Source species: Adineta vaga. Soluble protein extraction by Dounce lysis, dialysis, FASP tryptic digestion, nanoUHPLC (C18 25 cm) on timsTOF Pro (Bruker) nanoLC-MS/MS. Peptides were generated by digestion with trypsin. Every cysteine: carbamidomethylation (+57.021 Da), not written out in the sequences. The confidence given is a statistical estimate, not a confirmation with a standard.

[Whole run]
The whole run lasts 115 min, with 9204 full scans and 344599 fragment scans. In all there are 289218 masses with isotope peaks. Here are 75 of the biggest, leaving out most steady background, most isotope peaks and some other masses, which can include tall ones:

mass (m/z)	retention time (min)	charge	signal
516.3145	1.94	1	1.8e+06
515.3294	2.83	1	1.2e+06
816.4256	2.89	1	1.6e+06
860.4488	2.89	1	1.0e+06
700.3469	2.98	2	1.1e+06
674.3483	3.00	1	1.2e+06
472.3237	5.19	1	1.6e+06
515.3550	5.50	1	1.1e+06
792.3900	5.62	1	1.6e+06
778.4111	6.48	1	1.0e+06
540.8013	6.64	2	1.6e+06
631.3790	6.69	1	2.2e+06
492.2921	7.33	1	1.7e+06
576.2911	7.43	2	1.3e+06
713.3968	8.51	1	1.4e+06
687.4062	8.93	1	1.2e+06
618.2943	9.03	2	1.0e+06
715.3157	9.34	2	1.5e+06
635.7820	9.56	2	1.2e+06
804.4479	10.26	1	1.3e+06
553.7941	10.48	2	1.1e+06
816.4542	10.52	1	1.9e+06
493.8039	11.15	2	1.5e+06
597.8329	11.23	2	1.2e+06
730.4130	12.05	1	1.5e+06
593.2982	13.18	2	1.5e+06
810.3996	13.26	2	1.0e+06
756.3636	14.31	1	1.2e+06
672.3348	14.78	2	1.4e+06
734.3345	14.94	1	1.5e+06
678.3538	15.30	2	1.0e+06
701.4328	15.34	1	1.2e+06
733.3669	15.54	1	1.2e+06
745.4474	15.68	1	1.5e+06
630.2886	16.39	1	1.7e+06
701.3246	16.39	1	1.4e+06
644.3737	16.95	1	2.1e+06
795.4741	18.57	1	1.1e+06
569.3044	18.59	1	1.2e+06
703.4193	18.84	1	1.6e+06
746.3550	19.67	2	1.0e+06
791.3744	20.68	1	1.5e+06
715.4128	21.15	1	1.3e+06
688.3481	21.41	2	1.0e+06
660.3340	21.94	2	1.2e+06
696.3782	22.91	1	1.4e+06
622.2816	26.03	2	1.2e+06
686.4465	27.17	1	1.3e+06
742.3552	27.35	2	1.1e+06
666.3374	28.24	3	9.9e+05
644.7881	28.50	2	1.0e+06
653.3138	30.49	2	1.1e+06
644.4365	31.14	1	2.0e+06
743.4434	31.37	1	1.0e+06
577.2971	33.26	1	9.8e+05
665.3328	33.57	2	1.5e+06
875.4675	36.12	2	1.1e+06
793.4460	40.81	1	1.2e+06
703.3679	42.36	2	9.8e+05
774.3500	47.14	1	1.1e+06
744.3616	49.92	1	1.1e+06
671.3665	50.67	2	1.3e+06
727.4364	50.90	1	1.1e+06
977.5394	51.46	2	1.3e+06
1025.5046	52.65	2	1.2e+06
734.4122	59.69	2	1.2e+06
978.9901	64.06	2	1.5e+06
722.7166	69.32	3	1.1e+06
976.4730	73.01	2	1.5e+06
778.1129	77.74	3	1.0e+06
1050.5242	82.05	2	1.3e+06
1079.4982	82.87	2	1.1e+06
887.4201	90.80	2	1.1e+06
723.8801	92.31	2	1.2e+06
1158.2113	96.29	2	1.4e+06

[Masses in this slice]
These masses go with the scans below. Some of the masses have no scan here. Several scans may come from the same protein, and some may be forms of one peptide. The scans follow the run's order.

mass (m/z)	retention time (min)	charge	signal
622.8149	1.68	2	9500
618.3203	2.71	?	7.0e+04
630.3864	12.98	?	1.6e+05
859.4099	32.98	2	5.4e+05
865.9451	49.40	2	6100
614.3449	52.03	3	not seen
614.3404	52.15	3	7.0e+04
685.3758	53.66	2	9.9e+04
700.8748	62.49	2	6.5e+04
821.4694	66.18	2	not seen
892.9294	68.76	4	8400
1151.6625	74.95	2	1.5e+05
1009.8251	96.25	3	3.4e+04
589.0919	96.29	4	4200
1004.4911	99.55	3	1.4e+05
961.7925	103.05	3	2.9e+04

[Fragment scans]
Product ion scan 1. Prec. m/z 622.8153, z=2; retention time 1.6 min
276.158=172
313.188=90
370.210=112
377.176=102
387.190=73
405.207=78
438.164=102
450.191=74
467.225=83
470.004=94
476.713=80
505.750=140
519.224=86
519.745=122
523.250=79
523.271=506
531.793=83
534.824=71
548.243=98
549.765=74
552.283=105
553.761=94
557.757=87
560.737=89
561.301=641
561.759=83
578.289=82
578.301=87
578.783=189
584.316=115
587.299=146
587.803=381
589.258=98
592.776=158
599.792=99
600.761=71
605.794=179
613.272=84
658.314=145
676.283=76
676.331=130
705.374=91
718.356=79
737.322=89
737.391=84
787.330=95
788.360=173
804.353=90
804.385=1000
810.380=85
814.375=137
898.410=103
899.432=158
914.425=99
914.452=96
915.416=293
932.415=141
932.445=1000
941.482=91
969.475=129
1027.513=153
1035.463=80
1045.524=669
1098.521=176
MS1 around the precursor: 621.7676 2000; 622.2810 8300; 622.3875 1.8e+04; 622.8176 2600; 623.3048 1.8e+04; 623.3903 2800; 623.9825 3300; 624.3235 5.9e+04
Best hit: AQIQQDREEK (confidence 99%)
Protein: UBX domain-containing protein 4 (EDS130_LOCUS2806, A0A814YEV4, Adineta ricciae)
Annotation: 276.158: y2; 313.188: b3; 370.210: internal QIQ; 387.190: y3-H2O; 523.271: y8++; 549.765: b9++; 552.283: b5-NH3; 561.301: y4; 578.289: y9-H2O++; 578.783: y9-NH3++; 587.299: y9++; 658.314: y5-H2O; 676.331: y5; 804.385: y6; 914.425: y7-H2O; 915.416: y7-NH3; 932.445: y7; 941.482: a8; 969.475: b8; 1027.513: y8-H2O; 1045.524: y8; 1098.521: b9

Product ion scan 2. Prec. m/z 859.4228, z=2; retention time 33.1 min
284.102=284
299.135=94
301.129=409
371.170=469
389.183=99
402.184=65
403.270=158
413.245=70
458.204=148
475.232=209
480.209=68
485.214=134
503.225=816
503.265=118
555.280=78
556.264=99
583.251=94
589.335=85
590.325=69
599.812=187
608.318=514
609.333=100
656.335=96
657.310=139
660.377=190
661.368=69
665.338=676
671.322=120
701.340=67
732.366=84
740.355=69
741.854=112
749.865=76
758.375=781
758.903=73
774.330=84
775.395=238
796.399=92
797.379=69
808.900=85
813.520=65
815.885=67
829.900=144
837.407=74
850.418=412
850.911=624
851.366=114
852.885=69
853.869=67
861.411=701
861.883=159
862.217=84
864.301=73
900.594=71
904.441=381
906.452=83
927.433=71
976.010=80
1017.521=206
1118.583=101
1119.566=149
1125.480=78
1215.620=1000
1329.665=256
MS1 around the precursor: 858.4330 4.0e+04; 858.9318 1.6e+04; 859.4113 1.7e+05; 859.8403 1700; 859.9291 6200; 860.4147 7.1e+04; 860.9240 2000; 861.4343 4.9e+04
Best hit: TTWNPTLEDAGEAGKK (confidence 99%)
Protein: SHSP domain-containing protein (EDS130_LOCUS14140, A0A814FX91, Adineta ricciae)
Annotation: 301.129: internal WN; 371.170: b3-H2O; 389.183: b3; 403.270: y4; 475.232: a4; 485.214: b4-H2O; 503.225: b4; 556.264: internal PTLED; 583.251: b5-NH3; 589.335: y6; 599.812: y12-NH3++; 608.318: y12++; 656.335: y13-H2O++; 660.377: y7; 665.338: y13++; 749.865: y14-NH3++; 758.375: y14++; 775.395: y8; 796.399: b7-H2O; 797.379: b7-NH3; 808.900: y15++; 850.418: precursor-H2O++; 850.911: precursor-NH3++; 904.441: y9; 1017.521: y10; 1118.583: y11; 1215.620: y12; 1329.665: y13

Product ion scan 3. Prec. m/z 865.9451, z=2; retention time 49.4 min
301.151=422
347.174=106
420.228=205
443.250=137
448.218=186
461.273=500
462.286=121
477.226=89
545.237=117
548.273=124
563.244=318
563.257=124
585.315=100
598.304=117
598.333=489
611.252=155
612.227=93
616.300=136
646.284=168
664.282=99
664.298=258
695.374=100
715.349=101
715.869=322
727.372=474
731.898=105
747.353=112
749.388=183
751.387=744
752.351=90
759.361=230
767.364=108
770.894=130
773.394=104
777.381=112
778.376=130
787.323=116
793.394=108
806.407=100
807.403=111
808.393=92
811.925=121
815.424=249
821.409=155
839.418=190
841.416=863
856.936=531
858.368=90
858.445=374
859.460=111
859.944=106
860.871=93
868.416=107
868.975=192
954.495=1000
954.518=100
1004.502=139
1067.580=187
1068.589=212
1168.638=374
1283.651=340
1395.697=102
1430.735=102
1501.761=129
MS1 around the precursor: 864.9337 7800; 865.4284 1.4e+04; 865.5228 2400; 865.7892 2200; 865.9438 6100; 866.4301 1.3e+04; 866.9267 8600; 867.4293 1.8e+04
Best hit: TQAFDTLLNEHNSLK (confidence 99%)
Protein: Rab-GAP TBC domain-containing protein (XAT740_LOCUS19804, A0A814R646, Adineta ricciae)
Annotation: 301.151: b3; 347.174: internal QAF; 420.228: a4; 443.250: internal DTLL; 448.218: b4; 461.273: y4; 545.237: b5-H2O; 563.244: b5; 598.333: y5; 646.284: b6-H2O; 664.298: b6; 715.869: y12++; 727.372: y6; 749.388: a7; 751.387: y13++; 759.361: b7-H2O; 777.381: b7; 806.407: y14-H2O++; 815.424: y14++; 841.416: y7; 856.936: precursor-H2O++; 954.495: y8; 1004.502: b9; 1067.580: y9; 1068.589: y9 iso1; 1168.638: y10; 1283.651: y11; 1430.735: y12; 1501.761: y13

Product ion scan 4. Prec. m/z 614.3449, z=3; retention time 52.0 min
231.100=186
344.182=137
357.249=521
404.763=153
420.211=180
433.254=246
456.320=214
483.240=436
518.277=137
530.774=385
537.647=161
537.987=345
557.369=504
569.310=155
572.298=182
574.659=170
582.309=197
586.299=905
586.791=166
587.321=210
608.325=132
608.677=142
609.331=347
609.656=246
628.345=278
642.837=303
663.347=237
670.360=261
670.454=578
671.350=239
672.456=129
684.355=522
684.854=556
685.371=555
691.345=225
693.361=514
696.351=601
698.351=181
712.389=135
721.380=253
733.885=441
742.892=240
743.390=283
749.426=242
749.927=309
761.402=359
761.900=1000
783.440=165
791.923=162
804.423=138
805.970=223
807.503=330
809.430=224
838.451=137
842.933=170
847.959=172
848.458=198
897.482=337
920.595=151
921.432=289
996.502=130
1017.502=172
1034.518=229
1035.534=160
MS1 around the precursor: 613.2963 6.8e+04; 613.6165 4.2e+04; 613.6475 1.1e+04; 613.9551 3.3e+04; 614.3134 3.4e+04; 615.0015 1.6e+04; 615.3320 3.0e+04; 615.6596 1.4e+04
Best hit: no reliable match

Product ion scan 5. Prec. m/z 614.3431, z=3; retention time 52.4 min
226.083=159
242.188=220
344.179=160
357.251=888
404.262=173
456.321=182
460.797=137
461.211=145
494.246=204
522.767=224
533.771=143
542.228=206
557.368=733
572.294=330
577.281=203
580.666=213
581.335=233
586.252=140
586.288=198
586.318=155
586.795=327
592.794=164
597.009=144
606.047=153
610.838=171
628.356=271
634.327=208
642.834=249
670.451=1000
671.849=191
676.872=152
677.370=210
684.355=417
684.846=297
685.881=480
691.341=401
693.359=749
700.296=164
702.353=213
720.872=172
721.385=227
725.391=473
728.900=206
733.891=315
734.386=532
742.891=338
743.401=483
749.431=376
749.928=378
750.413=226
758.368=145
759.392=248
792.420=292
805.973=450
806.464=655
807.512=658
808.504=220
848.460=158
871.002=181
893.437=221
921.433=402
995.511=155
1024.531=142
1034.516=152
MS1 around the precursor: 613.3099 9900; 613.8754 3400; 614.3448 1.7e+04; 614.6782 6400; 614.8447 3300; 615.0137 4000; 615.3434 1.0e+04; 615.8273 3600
Best hit: unknown

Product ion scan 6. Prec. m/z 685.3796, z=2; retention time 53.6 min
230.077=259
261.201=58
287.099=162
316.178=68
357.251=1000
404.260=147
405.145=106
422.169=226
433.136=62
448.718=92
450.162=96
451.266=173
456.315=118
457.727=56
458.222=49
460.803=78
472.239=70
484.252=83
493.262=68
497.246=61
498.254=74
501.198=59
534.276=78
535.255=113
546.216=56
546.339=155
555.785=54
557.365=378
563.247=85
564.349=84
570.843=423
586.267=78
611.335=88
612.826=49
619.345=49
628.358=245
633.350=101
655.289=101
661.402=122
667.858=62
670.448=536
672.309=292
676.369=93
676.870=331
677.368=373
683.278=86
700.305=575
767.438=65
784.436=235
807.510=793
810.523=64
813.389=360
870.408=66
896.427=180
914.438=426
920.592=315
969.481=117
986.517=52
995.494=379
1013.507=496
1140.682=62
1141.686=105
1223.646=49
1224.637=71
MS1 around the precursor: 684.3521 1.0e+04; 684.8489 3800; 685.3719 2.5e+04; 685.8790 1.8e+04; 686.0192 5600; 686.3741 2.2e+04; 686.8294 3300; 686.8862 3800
Best hit: no peptide assigned

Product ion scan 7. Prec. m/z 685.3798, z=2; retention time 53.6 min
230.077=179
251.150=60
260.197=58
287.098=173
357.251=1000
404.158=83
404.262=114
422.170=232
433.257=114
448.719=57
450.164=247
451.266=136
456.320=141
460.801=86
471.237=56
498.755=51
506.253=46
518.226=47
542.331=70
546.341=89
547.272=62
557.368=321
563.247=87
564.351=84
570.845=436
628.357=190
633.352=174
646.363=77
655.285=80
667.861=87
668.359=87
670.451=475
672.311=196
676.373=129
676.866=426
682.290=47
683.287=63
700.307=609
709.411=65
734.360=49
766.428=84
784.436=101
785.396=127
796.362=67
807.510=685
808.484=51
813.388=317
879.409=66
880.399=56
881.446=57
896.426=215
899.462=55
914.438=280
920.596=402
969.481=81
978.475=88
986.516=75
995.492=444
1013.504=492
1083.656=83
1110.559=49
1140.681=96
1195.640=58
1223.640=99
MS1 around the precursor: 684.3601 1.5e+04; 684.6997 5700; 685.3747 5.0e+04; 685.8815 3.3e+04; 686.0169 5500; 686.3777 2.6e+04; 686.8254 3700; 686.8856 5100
Best hit: unassigned

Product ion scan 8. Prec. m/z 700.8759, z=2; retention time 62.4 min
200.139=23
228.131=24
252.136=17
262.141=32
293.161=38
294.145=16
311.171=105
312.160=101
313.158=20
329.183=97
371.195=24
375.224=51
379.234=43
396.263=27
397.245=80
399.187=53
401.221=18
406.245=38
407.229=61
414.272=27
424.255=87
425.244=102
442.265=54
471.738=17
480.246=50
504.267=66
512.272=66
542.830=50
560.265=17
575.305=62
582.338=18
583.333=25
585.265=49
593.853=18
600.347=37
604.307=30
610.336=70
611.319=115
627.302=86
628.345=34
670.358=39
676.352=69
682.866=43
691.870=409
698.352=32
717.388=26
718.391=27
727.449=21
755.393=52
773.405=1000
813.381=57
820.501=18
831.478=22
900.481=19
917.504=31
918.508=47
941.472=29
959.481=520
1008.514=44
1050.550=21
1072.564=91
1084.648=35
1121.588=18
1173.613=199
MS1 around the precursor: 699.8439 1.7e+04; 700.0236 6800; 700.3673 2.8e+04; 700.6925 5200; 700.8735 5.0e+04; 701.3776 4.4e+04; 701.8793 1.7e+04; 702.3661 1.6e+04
Best hit: QVTIWPTAELDK (confidence 99%)
Protein: SHSP domain-containing protein (EDS130_LOCUS14140, A0A814FX91, Adineta ricciae)
Annotation: 200.139: a2; 228.131: b2; 262.141: y2; 311.171: b3-H2O; 312.160: b3-NH3; 329.183: b3; 375.224: y3; 399.187: internal PTAE; 401.221: internal TIW; 414.272: a4; 424.255: b4-H2O; 425.244: b4-NH3; 442.265: b4; 471.738: y8-NH3++; 480.246: y8++; 504.267: y4; 512.272: internal PTAEL; 575.305: y5; 600.347: a5; 610.336: b5-H2O; 611.319: b5-NH3; 627.302: internal PTAELD; 628.345: b5; 676.352: y6; 691.870: precursor-H2O++; 755.393: y7-H2O; 773.405: y7; 941.472: y8-H2O; 959.481: y8; 1008.514: b9-H2O; 1072.564: y9; 1121.588: b10-H2O; 1173.613: y10

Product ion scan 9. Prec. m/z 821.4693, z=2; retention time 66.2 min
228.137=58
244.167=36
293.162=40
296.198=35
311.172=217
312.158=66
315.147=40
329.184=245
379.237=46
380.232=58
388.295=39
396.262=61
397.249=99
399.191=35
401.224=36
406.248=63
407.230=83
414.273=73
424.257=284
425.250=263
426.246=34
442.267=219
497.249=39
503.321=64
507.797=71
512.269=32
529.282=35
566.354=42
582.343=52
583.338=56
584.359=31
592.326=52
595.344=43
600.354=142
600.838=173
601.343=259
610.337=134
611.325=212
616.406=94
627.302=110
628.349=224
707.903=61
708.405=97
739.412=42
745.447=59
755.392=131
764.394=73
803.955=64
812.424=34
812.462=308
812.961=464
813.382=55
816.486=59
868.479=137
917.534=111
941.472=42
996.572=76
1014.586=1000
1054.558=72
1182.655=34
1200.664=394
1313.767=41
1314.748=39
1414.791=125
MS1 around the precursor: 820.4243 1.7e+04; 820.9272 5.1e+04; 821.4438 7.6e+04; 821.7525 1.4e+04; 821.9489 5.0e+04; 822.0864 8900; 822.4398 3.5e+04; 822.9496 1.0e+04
Relative to scan 8, the neutral mass is about 241.19 Da heavier. Shared peaks include that scan's b2, b3, b4 and b5. Shifted by that mass: that scan's y2 to 503.321 (y4 here), y3 to 616.406 (y5 here), y4 to 745.447 (y6 here), y5 to 816.486 (y7 here), y6 to 917.534 (y8 here).
Best hit: QVTIWPTAELDKLK (confidence 99%)
Protein: SHSP domain-containing protein (EDS130_LOCUS14140, A0A814FX91, Adineta ricciae)
Annotation: 228.137: b2; 311.172: b3-H2O; 312.158: b3-NH3; 329.184: b3; 388.295: y3; 399.191: internal PTAE; 414.273: a4; 424.257: b4-H2O; 442.267: b4; 503.321: y4; 507.797: y9++; 592.326: y10-NH3++; 600.354: a5; 600.838: y10++; 610.337: b5-H2O; 611.325: b5-NH3; 616.406: y5; 627.302: internal PTAELD; 628.349: b5; 707.903: y12++; 708.405: y12++ iso1; 739.412: b13-H2O++; 745.447: y6; 812.462: precursor-H2O++; 812.961: precursor-NH3++; 816.486: y7; 917.534: y8; 996.572: y9-H2O; 1014.586: y9; 1182.655: y10-H2O; 1200.664: y10; 1313.767: y11; 1414.791: y12

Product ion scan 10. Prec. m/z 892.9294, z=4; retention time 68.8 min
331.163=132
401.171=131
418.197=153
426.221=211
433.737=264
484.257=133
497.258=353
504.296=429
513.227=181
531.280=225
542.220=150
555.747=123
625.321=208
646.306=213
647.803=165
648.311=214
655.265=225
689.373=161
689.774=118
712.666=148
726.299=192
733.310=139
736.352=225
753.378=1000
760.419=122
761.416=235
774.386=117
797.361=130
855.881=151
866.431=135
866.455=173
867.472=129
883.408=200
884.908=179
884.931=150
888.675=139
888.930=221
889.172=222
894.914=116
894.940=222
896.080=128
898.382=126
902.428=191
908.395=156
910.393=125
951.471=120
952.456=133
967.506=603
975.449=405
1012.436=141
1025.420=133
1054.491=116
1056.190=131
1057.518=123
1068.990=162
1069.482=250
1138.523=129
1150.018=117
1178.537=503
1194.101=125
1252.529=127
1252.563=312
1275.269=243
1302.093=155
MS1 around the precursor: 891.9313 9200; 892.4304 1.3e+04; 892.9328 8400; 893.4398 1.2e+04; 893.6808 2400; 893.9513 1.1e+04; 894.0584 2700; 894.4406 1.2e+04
Best hit: ANSMHNAATNPIAYHDQLWYGFVTLQQAHNR (confidence 99%)
Protein: DUF4038 domain-containing protein (QVE165_LOCUS6662, A0A813W3Q3, Adineta steineri)
Annotation: 426.221: y3; 433.737: y7++; 484.257: y8++; 497.258: y4; 625.321: y5; 655.265: b6; 712.666: b19+++; 726.299: b7; 736.352: y6-NH3; 753.378: y6; 797.361: b15++; 866.455: y7; 888.675: precursor-NH3++++; 888.930: precursor-NH3++++ iso1; 898.382: b9; 910.393: b17-NH3++; 967.506: y8; 975.449: b18++; 1012.436: b10; 1150.018: b20++; 1178.537: b21++

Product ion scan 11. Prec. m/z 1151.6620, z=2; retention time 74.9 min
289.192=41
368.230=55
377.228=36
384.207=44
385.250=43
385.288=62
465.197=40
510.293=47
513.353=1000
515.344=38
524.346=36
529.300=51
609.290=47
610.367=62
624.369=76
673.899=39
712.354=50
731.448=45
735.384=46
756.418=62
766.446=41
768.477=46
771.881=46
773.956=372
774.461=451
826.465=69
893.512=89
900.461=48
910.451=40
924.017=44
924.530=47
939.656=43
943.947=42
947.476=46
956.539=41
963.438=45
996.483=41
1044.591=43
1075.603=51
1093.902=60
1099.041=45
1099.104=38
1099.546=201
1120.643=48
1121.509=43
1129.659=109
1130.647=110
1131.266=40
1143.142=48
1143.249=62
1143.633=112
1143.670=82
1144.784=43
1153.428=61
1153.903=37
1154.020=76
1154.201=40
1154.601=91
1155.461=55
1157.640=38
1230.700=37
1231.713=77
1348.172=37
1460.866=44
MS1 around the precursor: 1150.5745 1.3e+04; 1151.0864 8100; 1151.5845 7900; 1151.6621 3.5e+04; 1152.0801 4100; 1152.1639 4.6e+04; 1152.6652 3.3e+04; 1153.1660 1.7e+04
Best hit: no confident match

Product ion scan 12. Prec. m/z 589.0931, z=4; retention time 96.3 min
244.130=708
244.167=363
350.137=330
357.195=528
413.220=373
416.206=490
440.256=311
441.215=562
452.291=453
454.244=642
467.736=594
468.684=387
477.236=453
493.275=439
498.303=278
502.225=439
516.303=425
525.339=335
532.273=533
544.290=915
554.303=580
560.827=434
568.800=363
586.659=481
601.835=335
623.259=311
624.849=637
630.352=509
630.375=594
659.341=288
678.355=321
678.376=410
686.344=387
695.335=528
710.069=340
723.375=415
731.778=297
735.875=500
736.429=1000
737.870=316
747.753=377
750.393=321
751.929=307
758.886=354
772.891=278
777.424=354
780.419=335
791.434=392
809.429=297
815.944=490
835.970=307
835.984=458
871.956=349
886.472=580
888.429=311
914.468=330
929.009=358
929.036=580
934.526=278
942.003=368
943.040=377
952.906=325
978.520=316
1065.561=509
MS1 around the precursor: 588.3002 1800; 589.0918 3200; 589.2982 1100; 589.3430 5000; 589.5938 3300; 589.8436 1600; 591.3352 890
Best hit: unknown

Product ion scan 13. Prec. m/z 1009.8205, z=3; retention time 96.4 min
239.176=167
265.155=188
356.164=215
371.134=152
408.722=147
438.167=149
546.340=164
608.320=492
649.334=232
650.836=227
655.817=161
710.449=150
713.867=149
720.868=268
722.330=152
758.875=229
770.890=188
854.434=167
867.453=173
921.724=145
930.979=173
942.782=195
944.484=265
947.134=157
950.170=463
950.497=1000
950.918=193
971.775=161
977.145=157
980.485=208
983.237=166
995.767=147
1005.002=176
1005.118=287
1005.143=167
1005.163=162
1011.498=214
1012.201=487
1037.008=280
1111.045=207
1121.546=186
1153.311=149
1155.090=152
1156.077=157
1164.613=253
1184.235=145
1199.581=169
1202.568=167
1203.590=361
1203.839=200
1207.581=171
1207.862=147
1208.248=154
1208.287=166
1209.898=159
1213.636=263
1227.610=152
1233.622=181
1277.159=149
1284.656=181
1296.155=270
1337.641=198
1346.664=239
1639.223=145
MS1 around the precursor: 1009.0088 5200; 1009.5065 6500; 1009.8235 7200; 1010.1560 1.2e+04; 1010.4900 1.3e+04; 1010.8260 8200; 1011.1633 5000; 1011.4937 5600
Best hit: [+42.0106]-M[+15.9949]FTLEQFLQNTTWNPTLEDAGEAGKK (confidence 60%); another sequence or form (confidence 40%)
Protein: SHSP domain-containing protein (EDS130_LOCUS14140, A0A814FX91, Adineta ricciae), if the peptide is right
Annotation: 438.167: b3; 608.320: y12++; 980.485: y18++; 1037.008: y19++; 1337.641: y24-NH3++

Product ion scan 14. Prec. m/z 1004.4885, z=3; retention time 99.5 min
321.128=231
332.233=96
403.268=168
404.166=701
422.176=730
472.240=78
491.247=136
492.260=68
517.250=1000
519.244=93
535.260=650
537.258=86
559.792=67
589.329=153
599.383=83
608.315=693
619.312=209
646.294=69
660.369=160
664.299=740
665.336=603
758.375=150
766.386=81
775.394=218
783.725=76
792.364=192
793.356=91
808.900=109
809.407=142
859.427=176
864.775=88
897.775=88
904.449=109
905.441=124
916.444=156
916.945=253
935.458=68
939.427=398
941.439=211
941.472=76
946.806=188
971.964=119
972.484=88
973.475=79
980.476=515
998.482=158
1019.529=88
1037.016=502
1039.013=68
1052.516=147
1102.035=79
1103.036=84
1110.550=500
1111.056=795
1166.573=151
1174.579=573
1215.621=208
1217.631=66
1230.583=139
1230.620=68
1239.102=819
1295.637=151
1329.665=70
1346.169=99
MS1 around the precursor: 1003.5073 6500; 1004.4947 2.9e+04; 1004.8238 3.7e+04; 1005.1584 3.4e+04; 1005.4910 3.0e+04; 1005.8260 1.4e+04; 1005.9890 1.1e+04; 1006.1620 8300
Against scan 2, this peptide measures about 1293.61 Da heavier. Shared peaks include that scan's y8, y9, y12, y12++, y13, y13++, y14++ and y15++.
Best hit: [+42.0106]-MFTLEQFLQNTTWNPTLEDAGEAGKK (confidence 99%)
Protein: SHSP domain-containing protein (EDS130_LOCUS14140, A0A814FX91, Adineta ricciae)
Annotation: 321.128: b2; 332.233: y3; 403.268: y4; 404.166: b3-H2O; 422.176: b3; 472.240: internal TLEQ; 491.247: internal FTLE; 517.250: b4-H2O; 535.260: b4; 559.792: y11++; 589.329: y6; 608.315: y12++; 646.294: b5-H2O; 660.369: y7; 664.299: b5; 665.336: y13++; 758.375: y14++; 775.394: y8; 792.364: b6; 808.900: y15++; 809.407: y15++ iso1; 859.427: y16++; 897.775: y24+++; 904.449: y9; 916.444: y17++; 916.945: y17++ iso1; 939.427: b7; 946.806: y25+++; 971.964: y18-NH3++; 980.476: y18++; 998.482: precursor-H2O+++; 1037.016: y19++; 1052.516: b8; 1102.035: y20-NH3++; 1110.550: y20++; 1111.056: y20++ iso1; 1174.579: y21++; 1215.621: y12; 1230.583: y22-NH3++; 1239.102: y22++; 1295.637: y23++; 1329.665: y13; 1346.169: y24++

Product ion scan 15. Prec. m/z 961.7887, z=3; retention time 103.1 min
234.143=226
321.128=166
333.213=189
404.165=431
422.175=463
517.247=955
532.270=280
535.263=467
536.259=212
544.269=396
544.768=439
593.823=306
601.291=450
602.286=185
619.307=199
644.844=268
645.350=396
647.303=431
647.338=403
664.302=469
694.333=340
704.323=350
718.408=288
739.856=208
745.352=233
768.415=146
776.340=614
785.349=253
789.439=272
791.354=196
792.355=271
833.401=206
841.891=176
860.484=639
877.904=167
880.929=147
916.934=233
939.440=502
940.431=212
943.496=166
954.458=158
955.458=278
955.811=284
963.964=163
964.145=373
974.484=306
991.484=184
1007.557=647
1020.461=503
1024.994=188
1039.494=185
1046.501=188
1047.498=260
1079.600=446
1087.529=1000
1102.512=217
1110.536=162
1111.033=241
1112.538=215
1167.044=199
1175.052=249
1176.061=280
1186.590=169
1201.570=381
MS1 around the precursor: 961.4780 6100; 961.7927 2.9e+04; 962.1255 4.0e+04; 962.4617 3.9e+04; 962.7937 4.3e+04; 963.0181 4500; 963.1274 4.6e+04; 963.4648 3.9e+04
Against scan 14, the neutral mass is about 128.10 Da lighter. Shared peaks include that scan's b2, b3, b4, b5, b6 and b7. Shifted by that mass, divided by the ion's charge: scan 14's y7 to 532.270 (y6 here), y8 to 647.303 (y7 here), y9 to 776.340 (y8 here), y12 to 1087.529 (y11 here), y12++ to 544.269 (y11++ here).
Best hit: [+42.0106]-MFTLEQFLQNTTWNPTLEDAGEAGK (confidence 99%)
Protein: SHSP domain-containing protein (EDS130_LOCUS14140, A0A814FX91, Adineta ricciae)
Annotation: 321.128: b2; 404.165: b3-H2O; 422.175: b3; 517.247: b4-H2O; 532.270: y6; 535.263: b4; 544.269: y11++; 544.768: y11++ iso1; 601.291: y12++; 647.303: y7; 664.302: b5; 694.333: y13++; 776.340: y8; 792.355: b6; 939.440: b7; 963.964: y18-H2O++; 1046.501: y19++; 1087.529: y11; 1110.536: y20++; 1111.033: y20++ iso1; 1175.052: y21++; 1201.570: y12
Likely co-fragmented peptide: AKWDIETVDLFELNEAFAAQSVAVSK, 3+, precursor 961.15. Ions: 234.143: y2; 333.213: y3; 718.408: y7; 860.484: y9; 943.496: b8; 1007.557: y10

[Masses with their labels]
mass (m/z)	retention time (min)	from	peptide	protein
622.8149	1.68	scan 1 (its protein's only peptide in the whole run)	AQIQQDREEK	UBX domain-containing protein 4 (A0A814YEV4) (rests on one peptide)
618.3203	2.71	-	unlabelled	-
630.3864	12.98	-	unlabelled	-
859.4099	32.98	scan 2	TTWNPTLEDAGEAGKK	SHSP domain-containing protein (A0A814FX91)
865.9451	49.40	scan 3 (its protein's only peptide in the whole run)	TQAFDTLLNEHNSLK	Rab-GAP TBC domain-containing protein (A0A814R646) (rests on one peptide)
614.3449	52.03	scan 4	unlabelled	-
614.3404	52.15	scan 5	unlabelled	-
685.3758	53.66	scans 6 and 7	unlabelled	-
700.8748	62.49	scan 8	QVTIWPTAELDK	SHSP domain-containing protein (A0A814FX91)
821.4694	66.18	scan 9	QVTIWPTAELDKLK	SHSP domain-containing protein (A0A814FX91)
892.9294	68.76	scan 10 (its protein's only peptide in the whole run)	ANSMHNAATNPIAYHDQLWYGFVTLQQAHNR	DUF4038 domain-containing protein (A0A813W3Q3) (rests on one peptide)
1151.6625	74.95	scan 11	unlabelled	-
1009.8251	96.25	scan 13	[+42.0106]-M[+15.9949]FTLEQFLQNTTWNPTLEDAGEAGKK (uncertain)	SHSP domain-containing protein (A0A814FX91), if the peptide is right
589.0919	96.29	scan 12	unlabelled	-
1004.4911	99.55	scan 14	[+42.0106]-MFTLEQFLQNTTWNPTLEDAGEAGKK	SHSP domain-containing protein (A0A814FX91)
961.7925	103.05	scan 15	[+42.0106]-MFTLEQFLQNTTWNPTLEDAGEAGK	SHSP domain-containing protein (A0A814FX91)

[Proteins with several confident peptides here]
- Scans 2, 8, 9, 14 and 15: 5 peptides of SHSP domain-containing protein (EDS130_LOCUS14140, A0A814FX91, Adineta ricciae). These scans cover residues 1-26 and 66-79 of its 118 residues. Scan 13 may belong here too.